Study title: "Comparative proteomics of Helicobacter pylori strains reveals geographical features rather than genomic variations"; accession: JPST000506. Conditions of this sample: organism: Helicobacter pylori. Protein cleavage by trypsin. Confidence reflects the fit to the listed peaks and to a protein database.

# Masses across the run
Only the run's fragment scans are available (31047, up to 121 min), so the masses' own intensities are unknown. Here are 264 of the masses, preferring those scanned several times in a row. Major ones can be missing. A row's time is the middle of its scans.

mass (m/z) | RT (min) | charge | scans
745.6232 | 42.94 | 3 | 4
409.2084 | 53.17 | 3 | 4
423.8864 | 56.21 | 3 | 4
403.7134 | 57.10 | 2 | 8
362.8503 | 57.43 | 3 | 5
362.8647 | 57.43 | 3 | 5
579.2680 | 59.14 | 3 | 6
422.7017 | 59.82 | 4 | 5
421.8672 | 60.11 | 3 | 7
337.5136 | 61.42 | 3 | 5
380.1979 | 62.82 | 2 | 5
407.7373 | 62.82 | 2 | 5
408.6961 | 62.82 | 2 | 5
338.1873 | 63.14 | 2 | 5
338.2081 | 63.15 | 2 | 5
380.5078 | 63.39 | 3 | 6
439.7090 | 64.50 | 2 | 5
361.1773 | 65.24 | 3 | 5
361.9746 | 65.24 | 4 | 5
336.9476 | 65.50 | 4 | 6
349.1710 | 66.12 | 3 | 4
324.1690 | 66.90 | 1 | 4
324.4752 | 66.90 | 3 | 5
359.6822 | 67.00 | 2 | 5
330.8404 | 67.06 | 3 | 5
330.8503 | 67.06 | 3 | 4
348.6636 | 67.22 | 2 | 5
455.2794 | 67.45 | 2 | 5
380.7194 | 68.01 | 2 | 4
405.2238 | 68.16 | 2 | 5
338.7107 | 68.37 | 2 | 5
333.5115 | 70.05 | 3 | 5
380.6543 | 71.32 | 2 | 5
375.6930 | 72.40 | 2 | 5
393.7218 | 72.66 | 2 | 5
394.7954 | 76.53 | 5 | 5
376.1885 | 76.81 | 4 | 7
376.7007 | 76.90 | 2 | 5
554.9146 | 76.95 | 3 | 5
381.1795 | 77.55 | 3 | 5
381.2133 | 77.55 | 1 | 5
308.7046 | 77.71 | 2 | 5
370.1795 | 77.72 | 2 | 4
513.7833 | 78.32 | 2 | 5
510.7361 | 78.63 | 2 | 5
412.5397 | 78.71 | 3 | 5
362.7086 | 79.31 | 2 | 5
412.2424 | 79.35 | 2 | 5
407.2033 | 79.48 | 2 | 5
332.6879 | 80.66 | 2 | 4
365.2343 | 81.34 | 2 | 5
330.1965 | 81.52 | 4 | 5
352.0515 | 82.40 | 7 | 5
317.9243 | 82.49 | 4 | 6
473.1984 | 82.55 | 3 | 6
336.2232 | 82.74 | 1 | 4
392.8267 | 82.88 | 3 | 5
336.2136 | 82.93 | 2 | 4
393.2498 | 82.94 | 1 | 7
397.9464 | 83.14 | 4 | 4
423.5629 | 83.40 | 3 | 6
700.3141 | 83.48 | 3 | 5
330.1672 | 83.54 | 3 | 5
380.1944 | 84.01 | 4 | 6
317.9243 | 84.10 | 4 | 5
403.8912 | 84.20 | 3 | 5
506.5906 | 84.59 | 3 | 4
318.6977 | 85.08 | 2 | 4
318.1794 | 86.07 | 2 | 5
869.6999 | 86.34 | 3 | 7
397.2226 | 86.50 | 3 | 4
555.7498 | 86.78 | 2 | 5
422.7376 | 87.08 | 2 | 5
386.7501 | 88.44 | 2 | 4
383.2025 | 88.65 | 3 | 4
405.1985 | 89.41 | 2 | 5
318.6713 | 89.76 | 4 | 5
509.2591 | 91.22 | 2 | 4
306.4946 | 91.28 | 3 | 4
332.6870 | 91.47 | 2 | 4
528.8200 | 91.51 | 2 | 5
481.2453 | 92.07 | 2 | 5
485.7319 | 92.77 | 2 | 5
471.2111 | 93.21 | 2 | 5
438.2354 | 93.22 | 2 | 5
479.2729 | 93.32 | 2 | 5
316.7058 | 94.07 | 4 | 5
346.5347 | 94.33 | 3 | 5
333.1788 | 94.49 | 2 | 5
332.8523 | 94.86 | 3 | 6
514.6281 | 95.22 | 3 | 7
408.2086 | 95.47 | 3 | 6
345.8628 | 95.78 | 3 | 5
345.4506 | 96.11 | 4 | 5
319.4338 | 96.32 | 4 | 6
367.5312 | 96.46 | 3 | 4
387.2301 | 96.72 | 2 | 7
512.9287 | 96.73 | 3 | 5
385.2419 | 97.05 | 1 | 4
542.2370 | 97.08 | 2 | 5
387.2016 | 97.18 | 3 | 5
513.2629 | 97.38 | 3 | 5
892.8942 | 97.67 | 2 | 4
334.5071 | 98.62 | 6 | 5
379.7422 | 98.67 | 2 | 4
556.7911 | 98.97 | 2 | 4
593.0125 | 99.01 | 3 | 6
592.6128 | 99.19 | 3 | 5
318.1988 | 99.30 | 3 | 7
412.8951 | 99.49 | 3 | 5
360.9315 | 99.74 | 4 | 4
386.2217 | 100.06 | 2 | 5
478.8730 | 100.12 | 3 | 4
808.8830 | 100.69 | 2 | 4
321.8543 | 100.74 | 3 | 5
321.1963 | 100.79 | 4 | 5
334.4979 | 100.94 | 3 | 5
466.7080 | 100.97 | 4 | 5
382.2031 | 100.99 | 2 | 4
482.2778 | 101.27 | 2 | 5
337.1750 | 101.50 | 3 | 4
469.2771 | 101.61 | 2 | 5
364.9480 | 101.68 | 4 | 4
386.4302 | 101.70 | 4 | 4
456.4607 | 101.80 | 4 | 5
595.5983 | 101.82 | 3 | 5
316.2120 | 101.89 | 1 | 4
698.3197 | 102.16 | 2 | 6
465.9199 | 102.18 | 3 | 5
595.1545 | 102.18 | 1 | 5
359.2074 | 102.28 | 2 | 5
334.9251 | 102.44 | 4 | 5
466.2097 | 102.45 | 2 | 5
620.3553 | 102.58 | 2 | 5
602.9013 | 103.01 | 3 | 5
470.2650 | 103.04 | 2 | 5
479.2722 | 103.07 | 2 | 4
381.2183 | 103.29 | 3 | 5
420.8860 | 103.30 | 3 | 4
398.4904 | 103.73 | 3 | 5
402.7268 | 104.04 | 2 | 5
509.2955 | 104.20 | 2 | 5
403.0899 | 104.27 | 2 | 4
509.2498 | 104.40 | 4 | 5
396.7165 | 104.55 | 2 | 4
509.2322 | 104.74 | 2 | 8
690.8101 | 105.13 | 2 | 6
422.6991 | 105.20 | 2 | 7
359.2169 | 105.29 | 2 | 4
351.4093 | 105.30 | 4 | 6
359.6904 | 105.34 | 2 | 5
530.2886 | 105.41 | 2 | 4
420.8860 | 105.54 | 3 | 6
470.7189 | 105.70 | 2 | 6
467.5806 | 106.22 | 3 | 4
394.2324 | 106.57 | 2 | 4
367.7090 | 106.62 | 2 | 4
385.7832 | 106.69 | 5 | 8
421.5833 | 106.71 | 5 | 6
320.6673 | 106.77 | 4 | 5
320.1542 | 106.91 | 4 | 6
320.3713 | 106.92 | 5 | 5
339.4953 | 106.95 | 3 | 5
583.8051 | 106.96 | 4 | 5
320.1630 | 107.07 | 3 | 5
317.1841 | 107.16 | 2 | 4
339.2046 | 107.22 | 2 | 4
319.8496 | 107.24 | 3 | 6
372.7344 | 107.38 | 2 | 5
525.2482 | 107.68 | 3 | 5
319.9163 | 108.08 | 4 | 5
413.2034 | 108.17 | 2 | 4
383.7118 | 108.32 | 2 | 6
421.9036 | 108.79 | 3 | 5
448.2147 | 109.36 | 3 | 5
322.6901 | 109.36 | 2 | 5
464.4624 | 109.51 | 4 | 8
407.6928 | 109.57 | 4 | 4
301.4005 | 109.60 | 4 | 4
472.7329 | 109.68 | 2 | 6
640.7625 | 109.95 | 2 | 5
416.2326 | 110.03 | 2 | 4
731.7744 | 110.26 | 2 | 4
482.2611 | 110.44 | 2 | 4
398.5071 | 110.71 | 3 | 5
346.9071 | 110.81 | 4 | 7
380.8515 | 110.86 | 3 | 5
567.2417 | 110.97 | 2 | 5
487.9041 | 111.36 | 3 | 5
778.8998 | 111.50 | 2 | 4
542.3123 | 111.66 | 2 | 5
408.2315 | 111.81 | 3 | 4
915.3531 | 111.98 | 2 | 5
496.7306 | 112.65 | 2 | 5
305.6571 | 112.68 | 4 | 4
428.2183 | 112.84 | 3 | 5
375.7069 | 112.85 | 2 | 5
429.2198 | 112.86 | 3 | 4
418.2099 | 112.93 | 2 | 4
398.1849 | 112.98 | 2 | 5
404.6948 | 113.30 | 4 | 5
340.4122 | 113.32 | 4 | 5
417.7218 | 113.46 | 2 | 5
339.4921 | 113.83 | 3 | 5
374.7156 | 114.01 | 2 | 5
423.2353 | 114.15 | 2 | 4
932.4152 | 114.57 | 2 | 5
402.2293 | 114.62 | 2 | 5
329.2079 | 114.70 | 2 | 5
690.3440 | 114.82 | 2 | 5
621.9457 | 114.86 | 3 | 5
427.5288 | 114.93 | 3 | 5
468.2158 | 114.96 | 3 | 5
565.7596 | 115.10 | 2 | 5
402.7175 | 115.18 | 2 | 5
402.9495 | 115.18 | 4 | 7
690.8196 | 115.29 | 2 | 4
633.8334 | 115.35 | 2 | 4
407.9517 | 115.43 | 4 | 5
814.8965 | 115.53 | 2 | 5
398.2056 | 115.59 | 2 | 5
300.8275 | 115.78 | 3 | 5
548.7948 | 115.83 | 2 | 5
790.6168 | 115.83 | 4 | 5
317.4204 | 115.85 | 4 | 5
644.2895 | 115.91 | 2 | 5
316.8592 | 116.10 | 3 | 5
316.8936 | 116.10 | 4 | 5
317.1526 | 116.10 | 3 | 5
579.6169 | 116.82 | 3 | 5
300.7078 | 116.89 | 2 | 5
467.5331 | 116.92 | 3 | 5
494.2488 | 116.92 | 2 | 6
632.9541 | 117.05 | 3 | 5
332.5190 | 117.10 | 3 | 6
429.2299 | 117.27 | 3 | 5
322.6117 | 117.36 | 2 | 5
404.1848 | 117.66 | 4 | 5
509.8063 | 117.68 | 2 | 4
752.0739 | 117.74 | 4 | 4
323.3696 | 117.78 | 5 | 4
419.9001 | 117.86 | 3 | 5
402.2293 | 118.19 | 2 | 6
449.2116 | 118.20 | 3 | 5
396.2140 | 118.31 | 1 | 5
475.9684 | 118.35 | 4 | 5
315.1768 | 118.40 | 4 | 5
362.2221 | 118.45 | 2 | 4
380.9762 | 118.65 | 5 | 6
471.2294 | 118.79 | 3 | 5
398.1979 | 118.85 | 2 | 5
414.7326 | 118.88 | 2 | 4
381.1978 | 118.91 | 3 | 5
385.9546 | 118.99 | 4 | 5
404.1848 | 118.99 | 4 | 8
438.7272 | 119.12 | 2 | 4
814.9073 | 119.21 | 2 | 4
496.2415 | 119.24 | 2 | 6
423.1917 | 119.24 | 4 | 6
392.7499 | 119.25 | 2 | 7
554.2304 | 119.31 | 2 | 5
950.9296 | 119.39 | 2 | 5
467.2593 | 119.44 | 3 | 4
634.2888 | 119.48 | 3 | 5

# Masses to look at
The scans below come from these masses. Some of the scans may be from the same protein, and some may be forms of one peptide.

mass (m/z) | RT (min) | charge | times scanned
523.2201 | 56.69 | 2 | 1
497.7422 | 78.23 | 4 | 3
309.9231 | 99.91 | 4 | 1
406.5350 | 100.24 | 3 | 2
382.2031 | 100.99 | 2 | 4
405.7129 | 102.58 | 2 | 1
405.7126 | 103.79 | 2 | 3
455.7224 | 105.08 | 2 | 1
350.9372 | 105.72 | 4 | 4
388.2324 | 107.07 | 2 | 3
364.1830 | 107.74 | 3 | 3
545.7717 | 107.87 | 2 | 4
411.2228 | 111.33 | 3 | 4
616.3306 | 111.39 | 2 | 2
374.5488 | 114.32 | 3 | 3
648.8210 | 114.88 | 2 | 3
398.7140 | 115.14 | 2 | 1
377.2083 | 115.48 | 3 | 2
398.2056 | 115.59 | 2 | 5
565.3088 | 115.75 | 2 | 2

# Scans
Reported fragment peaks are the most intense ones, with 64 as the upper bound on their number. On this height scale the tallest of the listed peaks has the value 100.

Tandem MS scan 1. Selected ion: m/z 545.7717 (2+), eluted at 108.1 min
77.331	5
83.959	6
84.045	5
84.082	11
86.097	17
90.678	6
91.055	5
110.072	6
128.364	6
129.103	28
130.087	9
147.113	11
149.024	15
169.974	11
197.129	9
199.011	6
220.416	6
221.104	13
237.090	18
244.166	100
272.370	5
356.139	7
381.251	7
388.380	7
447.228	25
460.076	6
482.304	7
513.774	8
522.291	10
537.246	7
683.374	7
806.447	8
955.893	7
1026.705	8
Peak labels:
84.05	imm. Q-17
84.08	imm. K-17
86.10	imm. L/I
110.07	imm. H
129.10	y1-18
130.09	y1-17
147.11	y1
221.10	b2-64
244.17	y2
356.14	b3
513.77	precursor-64(2+)
806.45	y7
Rank 1: M(ox)HAQSYLPK, 0.98

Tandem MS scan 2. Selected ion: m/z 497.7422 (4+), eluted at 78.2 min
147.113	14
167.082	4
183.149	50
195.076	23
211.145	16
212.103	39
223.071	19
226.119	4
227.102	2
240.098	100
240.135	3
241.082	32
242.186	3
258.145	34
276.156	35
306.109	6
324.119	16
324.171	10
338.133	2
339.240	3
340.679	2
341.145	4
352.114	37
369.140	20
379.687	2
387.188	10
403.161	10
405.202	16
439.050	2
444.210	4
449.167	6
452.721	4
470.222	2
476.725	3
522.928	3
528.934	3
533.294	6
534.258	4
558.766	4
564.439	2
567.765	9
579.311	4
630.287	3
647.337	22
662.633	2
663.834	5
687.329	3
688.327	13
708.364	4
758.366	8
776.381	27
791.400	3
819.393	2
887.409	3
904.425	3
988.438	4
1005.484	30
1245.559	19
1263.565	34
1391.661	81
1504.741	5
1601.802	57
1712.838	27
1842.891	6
Peak labels:
147.11	y1
183.15	internal PI-28
211.15	internal PI
227.10	internal EP
240.10	b2-18
241.08	b2-17
242.19	internal IK
258.15	y2-18
276.16	y2
324.17	y5(2+)
339.24	internal PIK
369.14	b3-18
379.69	y6-18(2+)
387.19	y3-18
405.20	y3
444.21	y7-17(2+)
452.72	y7(2+)
533.29	y4
558.77	y9-18(2+)
567.77	y9(2+)
647.34	y5
687.33	y11-18(2+)
708.36	b6-17
758.37	y6-18
776.38	y6
887.41	y7-17
904.43	y7
1005.48	y8
1245.56	y10-18
1263.57	y10
1391.66	y11
1504.74	y12
1601.80	y13
1712.84	y14-18
Rank 1: EQEPIKEETQENKEEK, 0.99

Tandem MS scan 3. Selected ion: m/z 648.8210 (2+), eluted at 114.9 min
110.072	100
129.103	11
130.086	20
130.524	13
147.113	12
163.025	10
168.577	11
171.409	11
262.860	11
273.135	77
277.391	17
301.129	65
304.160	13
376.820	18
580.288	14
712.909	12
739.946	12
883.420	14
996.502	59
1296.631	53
Peak labels:
110.07	imm. H
273.14	a2
301.13	b2
304.16	y2
580.29	y9(2+)
883.42	y7
996.50	y8
1296.63	precursor
Rank 1: HYLAHEIEER, 0.90

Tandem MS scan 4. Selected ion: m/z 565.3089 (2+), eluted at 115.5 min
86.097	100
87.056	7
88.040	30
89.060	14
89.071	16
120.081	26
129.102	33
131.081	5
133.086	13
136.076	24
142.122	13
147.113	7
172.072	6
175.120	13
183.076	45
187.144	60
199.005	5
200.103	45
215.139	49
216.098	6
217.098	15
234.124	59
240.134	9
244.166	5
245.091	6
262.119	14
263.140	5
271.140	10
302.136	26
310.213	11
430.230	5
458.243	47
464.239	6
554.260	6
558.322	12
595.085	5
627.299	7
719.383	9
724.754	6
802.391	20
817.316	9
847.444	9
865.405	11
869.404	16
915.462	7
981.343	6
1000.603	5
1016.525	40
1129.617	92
Peak labels:
86.10	imm. L/I
88.04	imm. D
187.14	a2
215.14	b2
302.14	y3
310.21	b3-18
430.23	y4
458.24	y8(2+)
558.32	y5
802.39	y7
1016.53	y9
1129.62	precursor
Rank 1: ITLEDKKPDA, 0.99

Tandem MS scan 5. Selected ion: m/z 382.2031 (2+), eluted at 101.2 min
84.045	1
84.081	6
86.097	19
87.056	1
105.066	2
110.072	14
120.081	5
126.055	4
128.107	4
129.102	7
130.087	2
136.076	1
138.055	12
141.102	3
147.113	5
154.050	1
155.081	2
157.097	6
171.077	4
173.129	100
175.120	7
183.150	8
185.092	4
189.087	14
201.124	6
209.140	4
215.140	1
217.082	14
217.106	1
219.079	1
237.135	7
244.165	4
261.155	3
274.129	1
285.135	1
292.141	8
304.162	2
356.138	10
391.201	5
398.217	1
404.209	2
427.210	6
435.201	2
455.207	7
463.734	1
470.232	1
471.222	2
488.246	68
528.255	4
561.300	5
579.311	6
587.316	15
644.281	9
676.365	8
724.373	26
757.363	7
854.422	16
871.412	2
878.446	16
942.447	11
Peak labels:
84.08	imm. K-17
120.08	imm. F
129.10	y1-18
130.09	y1-17
147.11	y1
157.10	a2
185.09	b2
244.17	y2
561.30	y5-18
579.31	y5
676.37	y6
Rank 1: SPSFTPK, 0.90
Likely co-fragmented peptide: SIAM(ox)HVPSER (3+), giving y1 175.12, b2 201.12, y2 304.16, y4 488.25, y5 587.32, y6 724.37, y7 871.41, y8 942.45

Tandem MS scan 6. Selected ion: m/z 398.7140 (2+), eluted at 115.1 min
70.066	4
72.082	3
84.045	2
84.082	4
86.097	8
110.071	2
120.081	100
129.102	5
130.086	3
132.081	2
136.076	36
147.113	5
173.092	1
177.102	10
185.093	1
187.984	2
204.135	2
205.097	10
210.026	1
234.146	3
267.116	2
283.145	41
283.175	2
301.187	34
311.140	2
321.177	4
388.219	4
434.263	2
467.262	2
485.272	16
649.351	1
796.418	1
Peak labels:
84.08	imm. K-17
86.10	imm. L/I
120.08	imm. F
129.10	y1-18
130.09	y1-17
147.11	y1
177.10	a2
205.10	b2
234.15	y2
321.18	y3
434.26	y4
649.35	y7
796.42	precursor
Rank 1: FGASLSSK, 0.99

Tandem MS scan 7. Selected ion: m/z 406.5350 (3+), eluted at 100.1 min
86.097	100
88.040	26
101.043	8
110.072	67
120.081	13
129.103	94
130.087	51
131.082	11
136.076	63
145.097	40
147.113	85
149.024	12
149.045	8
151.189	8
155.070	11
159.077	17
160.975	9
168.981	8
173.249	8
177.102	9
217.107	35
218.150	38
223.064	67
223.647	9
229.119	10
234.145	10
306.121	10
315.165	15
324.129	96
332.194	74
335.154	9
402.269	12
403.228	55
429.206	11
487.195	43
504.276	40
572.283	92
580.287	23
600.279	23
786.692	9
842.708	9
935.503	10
Peak labels:
86.10	imm. L/I
88.04	a1
110.07	imm. H
129.10	y1-18
130.09	y1-17
136.08	imm. Y
147.11	y1
159.08	a2
218.15	y2
306.12	b3-18
315.17	y3-17
324.13	b3
332.19	y3
403.23	y4
487.20	b4
504.28	y5
572.28	a5
600.28	b5
Rank 1: DAHYLNTANAK, 0.99

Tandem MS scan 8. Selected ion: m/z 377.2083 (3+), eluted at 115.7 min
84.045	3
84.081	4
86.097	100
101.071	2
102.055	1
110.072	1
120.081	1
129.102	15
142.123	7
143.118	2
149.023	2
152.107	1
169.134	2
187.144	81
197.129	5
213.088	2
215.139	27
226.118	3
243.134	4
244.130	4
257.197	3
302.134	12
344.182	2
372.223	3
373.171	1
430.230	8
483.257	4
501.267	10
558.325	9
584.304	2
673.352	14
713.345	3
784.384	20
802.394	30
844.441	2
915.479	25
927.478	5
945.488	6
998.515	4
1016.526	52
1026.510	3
The same neutral mass as scan 4, at another charge and at about the same time. Shared peaks include scan 4's b2, y3, y4, y5, y7 and y9.
Peak labels:
84.05	imm. E-18
84.08	imm. K-17
86.10	imm. L/I
102.06	imm. E
187.14	a2
197.13	b2-18
213.09	internal PD
215.14	b2
243.13	internal LE
244.13	internal DK
257.20	internal KK
302.13	y3
344.18	internal TLE
372.22	internal DKK
373.17	internal EDK
430.23	y4
501.27	internal EDKK
558.33	y5
673.35	y6
784.38	y7-18
802.39	y7
915.48	y8
998.52	y9-18
1016.53	y9
Rank 1: ITLEDKKPDA, 0.99

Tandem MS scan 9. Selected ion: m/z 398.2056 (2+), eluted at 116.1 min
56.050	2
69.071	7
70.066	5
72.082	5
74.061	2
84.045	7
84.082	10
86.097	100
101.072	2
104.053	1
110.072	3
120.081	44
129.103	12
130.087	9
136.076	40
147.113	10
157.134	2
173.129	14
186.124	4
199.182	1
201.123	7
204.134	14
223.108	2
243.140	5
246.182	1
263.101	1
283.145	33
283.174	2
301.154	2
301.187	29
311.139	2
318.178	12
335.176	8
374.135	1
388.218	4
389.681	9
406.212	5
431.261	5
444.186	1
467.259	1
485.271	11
Peak labels:
70.07	imm. P
84.08	imm. K-17
120.08	imm. F
129.10	y1-18
130.09	y1-17
136.08	imm. Y
147.11	y1
186.12	y2-18
204.13	y2
243.14	y5(2+)
283.15	a2
283.17	y3-18
301.19	y3
311.14	b2
388.22	y4
467.26	y5-18
485.27	y5
Rank 1: FYPSPGK, 0.98

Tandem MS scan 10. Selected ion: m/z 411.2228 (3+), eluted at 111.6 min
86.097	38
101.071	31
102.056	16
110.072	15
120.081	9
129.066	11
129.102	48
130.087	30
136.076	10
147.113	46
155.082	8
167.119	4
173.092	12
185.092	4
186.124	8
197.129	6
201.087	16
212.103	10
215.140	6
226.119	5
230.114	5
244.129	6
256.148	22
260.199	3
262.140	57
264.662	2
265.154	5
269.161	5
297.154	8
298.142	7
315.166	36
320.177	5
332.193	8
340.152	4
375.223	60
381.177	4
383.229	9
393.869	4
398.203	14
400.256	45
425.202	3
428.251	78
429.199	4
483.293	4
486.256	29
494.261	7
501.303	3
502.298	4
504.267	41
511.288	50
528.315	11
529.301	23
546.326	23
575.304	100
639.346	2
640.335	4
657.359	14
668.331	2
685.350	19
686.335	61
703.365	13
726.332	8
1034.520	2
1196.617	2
Peak labels:
86.10	imm. L/I
101.07	imm. Q
102.06	imm. E
129.10	y1-18
130.09	y1-17
147.11	y1
173.09	internal AE-28
186.12	b2
197.13	internal IT-18
201.09	internal AE
212.10	internal TQ-18
215.14	internal IT
230.11	internal TQ
244.13	y2-18
256.15	b5-18(2+)
262.14	y2
265.15	b5(2+)
297.15	b3-18
298.14	b3-17
315.17	b3
320.18	b6-18(2+)
375.22	y3
400.26	a4
428.25	b4
429.20	internal AELD
486.26	y4-18
501.30	a5
504.27	y4
511.29	b5-18
529.30	b5
575.30	y5
639.35	b6-18
640.34	b6-17
657.36	b6
685.35	y6-18
686.34	y6-17
703.37	y6
Rank 1: KGEITQAELDK, 0.99

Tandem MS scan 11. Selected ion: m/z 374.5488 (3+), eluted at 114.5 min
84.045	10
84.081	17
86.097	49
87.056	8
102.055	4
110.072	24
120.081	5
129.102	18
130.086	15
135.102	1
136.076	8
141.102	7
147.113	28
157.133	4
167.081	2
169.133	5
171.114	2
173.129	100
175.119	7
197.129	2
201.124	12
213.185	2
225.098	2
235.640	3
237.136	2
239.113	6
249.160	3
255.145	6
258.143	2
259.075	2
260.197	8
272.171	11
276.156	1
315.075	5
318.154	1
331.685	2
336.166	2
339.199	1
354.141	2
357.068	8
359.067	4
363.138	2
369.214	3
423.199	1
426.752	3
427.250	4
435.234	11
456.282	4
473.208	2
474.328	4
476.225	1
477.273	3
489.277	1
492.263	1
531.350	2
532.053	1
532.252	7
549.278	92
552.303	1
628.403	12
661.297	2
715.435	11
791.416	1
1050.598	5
Peak labels:
84.08	imm. K-17
86.10	imm. L/I
110.07	imm. H
129.10	y1-18
130.09	y1-17
141.10	a2
147.11	y1
260.20	y2
318.15	internal PTH-18
336.17	internal PTH
369.21	internal PSAL
423.20	internal PTHS
426.75	y8(2+)
476.23	b5-18
477.27	y9(2+)
531.35	y5
628.40	y6
715.44	y7
1050.60	y10
Rank 1: APTHSPSALIK, 0.99

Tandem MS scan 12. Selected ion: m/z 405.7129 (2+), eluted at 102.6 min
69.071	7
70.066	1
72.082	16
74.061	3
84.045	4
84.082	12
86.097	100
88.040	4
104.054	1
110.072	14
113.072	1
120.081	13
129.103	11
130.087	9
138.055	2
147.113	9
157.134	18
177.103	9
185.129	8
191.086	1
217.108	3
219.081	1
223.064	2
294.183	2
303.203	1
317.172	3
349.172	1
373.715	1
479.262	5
Peak labels:
84.08	imm. K-17
86.10	imm. L/I
104.05	imm. M
120.08	imm. F
129.10	y1-18
130.09	y1-17
147.11	y1
157.13	a2
185.13	b2
191.09	internal AM(ox)-28
219.08	internal AM(ox)
294.18	y2
317.17	y6-64(2+)
349.17	y6(2+)
373.72	precursor-64(2+)
479.26	y4
Rank 1: IAM(ox)ANFK, 0.99

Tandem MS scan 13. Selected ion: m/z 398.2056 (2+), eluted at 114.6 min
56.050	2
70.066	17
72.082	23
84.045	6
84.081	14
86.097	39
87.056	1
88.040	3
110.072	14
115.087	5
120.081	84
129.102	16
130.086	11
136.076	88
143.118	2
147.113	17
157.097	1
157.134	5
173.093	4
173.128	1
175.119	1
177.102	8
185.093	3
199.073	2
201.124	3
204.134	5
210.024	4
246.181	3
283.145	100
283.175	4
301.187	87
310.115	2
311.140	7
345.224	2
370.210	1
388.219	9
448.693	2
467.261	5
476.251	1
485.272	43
The same precursor as scan 9. Recurring here: that scan's b2, y1, y2, y3, y4 and y5.
Peak labels:
70.07	imm. P
84.08	imm. K-17
120.08	imm. F
129.10	y1-18
130.09	y1-17
136.08	imm. Y
147.11	y1
157.10	internal PS-28
185.09	internal PS
204.13	y2
283.15	a2
283.18	y3-18
301.19	y3
311.14	b2
370.21	y4-18
388.22	y4
467.26	y5-18
485.27	y5
Rank 1: FYPSPGK, 0.99

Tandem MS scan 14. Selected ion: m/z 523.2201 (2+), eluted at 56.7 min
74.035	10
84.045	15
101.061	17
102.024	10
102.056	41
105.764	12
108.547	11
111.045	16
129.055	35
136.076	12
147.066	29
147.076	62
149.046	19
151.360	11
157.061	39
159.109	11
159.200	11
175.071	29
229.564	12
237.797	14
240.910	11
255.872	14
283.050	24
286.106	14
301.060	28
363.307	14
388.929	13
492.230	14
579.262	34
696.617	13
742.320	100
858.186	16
Peak labels:
84.05	imm. E-18
102.06	imm. E
136.08	imm. Y
147.08	a2
157.06	b2-18
175.07	b2
286.11	b3-18
492.23	y4
579.26	y5
742.32	y6
Rank 1: SSEYSSEEK, 0.99

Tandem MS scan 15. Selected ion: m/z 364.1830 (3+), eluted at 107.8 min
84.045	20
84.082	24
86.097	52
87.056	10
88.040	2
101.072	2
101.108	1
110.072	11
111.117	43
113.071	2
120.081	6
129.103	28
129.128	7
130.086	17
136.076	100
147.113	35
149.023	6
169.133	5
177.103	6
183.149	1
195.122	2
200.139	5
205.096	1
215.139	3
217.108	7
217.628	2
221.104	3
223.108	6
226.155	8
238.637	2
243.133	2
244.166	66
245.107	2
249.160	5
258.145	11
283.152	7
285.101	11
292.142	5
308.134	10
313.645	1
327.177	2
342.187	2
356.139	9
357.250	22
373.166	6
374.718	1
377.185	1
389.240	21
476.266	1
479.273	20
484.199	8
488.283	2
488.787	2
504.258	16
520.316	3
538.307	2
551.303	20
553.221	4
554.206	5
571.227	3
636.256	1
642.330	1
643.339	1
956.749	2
Same neutral mass as scan 1, in a different charge state and at about the same time. Shared peaks include that scan's b3, y1 and y2.
Peak labels:
84.05	imm. Q-17
84.08	imm. K-17
86.10	imm. L/I
101.07	imm. Q
101.11	imm. K
110.07	imm. H
129.10	y1-18
130.09	y1-17
136.08	imm. Y
147.11	y1
221.10	b2-64
226.16	y2-18
244.17	y2
285.10	b2
292.14	b3-64
356.14	b3
357.25	y3
484.20	b4
520.32	y4
553.22	b5-18
554.21	b5-17
571.23	b5
Rank 1: M(ox)HAQSYLPK, 0.99

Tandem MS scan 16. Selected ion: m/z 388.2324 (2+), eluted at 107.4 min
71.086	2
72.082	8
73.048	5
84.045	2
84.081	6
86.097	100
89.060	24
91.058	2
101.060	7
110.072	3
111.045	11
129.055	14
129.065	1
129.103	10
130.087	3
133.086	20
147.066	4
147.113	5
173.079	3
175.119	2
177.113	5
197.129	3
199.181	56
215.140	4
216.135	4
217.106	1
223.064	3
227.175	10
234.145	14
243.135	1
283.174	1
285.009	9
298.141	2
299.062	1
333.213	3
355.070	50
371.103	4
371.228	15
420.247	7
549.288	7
Peak labels:
72.08	imm. V
84.05	imm. E-18
84.08	imm. K-17
86.10	imm. L/I
129.10	y1-18
130.09	y1-17
147.11	y1
199.18	a2
215.14	internal LE-28
216.14	y2-18
227.18	b2
234.15	y2
243.14	internal LE
333.21	y3
420.25	y4
549.29	y5
Rank 1: LLESVSK, 0.98

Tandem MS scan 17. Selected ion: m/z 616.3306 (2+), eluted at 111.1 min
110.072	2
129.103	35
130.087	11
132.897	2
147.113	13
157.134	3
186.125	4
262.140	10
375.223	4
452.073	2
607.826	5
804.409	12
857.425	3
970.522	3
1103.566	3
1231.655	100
Same neutral mass as scan 10, at another charge and at about the same time. Shared peaks include scan 10's b2, y1, y2 and y3.
Peak labels:
129.10	y1-18
130.09	y1-17
147.11	y1
186.13	b2
262.14	y2
375.22	y3
607.83	precursor-17(2+)
804.41	y7
857.43	b8
970.52	b9
1103.57	y10
1231.66	precursor
Rank 1: KGEITQAELDK, 0.99

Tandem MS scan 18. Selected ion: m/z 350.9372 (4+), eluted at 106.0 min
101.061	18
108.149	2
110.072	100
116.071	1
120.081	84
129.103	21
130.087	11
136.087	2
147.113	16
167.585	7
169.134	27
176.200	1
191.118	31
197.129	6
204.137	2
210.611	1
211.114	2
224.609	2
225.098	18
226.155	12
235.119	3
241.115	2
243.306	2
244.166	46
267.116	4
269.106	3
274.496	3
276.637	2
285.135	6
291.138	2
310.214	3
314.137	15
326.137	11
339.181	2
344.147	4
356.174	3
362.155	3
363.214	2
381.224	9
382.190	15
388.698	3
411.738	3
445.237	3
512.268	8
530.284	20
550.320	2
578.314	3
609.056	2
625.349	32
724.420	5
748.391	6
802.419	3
Peak labels:
110.07	imm. H
120.08	imm. F
129.10	y1-18
130.09	y1-17
147.11	y1
169.13	internal PV-28
191.12	y3(2+)
197.13	internal PV
225.10	internal HS
226.16	y2-18
235.12	internal HP
241.12	internal MH-28
244.17	y2
269.11	internal MH
274.50	y7(3+)
285.14	internal FH
310.21	internal PVL
356.17	b3
363.21	y3-18
381.22	y3
382.19	internal LMH
388.70	b7(2+)
445.24	b8(2+)
512.27	y4
578.31	internal PVLMH
625.35	y5
724.42	y6
Rank 1: AFHSHPVLMHPK, 0.99

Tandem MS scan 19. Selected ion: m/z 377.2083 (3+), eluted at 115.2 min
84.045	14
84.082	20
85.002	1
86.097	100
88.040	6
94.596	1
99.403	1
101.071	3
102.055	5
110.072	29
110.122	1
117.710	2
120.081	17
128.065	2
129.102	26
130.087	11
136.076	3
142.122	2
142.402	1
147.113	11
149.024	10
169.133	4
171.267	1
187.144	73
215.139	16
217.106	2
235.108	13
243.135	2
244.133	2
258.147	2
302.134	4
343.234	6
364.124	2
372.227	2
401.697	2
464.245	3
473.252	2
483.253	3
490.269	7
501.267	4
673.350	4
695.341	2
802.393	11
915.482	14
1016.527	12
Same precursor as scan 8. The peaks in common include scan 8's b2, y3, y6, y7, y8 and y9.
Peak labels:
84.05	imm. E-18
84.08	imm. K-17
86.10	imm. L/I
88.04	imm. D
102.06	imm. E
187.14	a2
215.14	b2
243.14	internal LE
302.13	y3
372.23	internal DKK
401.70	y7(2+)
501.27	internal EDKK
673.35	y6
802.39	y7
915.48	y8
1016.53	y9
Rank 1: ITLEDKKPDA, 0.99

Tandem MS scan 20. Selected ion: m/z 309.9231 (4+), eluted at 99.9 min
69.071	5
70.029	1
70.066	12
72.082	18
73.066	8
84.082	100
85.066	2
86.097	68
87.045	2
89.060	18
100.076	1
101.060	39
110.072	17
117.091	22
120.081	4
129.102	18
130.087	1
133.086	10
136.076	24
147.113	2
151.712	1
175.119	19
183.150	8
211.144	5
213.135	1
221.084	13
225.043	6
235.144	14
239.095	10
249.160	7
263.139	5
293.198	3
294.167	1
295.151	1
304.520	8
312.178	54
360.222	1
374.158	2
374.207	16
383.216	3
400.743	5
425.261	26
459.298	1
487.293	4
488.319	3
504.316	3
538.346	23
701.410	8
Peak labels: no assignments
Rank 1: not identified

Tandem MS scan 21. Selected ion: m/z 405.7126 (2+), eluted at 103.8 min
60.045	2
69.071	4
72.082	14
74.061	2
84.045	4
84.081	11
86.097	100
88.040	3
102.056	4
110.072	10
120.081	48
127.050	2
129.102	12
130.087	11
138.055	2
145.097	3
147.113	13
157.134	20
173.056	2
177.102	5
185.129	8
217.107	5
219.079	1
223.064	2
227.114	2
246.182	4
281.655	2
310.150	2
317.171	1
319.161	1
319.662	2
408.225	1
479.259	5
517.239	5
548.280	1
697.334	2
The same precursor as scan 12. Recurring here: that scan's b2, y1 and y4.
Peak labels:
84.08	imm. K-17
86.10	imm. L/I
120.08	imm. F
129.10	y1-18
130.09	y1-17
147.11	y1
157.13	a2
185.13	b2
219.08	internal AM(ox)
408.23	y3
479.26	y4
517.24	b5
697.33	y6
Rank 1: IAM(ox)ANFK, 0.99

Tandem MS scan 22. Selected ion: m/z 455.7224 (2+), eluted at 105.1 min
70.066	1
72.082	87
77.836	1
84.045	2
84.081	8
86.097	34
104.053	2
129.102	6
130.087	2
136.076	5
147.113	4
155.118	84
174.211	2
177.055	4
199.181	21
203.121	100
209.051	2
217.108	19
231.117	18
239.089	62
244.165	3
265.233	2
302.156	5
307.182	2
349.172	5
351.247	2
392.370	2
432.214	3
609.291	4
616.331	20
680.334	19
Peak labels:
72.08	imm. V
84.08	imm. K-17
86.10	imm. L/I
104.05	imm. M
129.10	y1-18
130.09	y1-17
147.11	y1
203.12	a2
231.12	b2
302.16	b3
349.17	y3
609.29	y5
616.33	y6-64
680.33	y6
Rank 1: VMALM(ox)SDK, 0.99

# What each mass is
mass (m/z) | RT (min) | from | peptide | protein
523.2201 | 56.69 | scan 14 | SSEYSSEEK | lpxA
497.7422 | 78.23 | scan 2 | EQEPIKEETQENKEEK | a variant or close relative of Poly E-rich protein (A0ABD7CB17)
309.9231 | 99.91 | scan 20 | unknown | -
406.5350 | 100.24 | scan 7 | DAHYLNTANAK | Biotin carboxylase (A0ABD7CDF9)
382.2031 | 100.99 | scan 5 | SPSFTPK | a variant or close relative of ppk
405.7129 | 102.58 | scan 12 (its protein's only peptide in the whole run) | IAM(ox)ANFK | tpiA (rests on one peptide)
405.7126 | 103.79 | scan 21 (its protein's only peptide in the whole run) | IAM(ox)ANFK | tpiA (rests on one peptide)
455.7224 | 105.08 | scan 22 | VMALM(ox)SDK | Biotin carboxylase (A0ABD7CDF9)
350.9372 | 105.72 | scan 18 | AFHSHPVLMHPK | DNA 3'-5' helicase (A0ABD7CCD3)
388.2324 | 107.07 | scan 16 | LLESVSK | Poly E-rich protein (A0ABD7CB17)
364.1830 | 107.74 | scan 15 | M(ox)HAQSYLPK | pqqE
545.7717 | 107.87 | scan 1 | M(ox)HAQSYLPK | pqqE
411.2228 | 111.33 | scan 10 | KGEITQAELDK | pqqE
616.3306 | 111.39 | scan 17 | KGEITQAELDK | pqqE
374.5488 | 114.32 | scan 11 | APTHSPSALIK | DNA 3'-5' helicase (A0ABD7CCD3)
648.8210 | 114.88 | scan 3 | HYLAHEIEER | ppk
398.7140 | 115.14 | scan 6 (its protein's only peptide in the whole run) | FGASLSSK | Peptidase M48 (A0AB36S1Y5) (rests on one peptide)
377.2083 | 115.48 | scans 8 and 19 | ITLEDKKPDA | Poly E-rich protein (A0ABD7CB17)
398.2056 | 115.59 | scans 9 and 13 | FYPSPGK | Biotin carboxylase (A0ABD7CDF9)
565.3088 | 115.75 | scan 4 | ITLEDKKPDA | Poly E-rich protein (A0ABD7CB17)

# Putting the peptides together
- Scans 1, 10, 15 and 17: 2 peptides of Zinc protease PqqE (pqqE, O25656). These scans cover residues 24-32 and 364-374 of its 444 residues.
- Scans 2, 4, 8, 16 and 19: 3 peptides of Poly E-rich protein (HGK51_01640, A0ABD7CB17) or of its close relatives.
- Scans 3 and 5: 2 peptides of Polyphosphate kinase (ppk, O25654) or of its close relatives.
- Scans 7, 9, 13 and 22: 3 peptides of Biotin carboxylase (HGK51_05130, A0ABD7CDF9). These scans cover residues 49-59, 120-127 and 358-364 of its 455 residues.
- Scans 11 and 18: 2 peptides of DNA 3'-5' helicase (HGK51_04425, A0ABD7CCD3). These scans cover residues 469-480 and 499-509 of its 676 residues.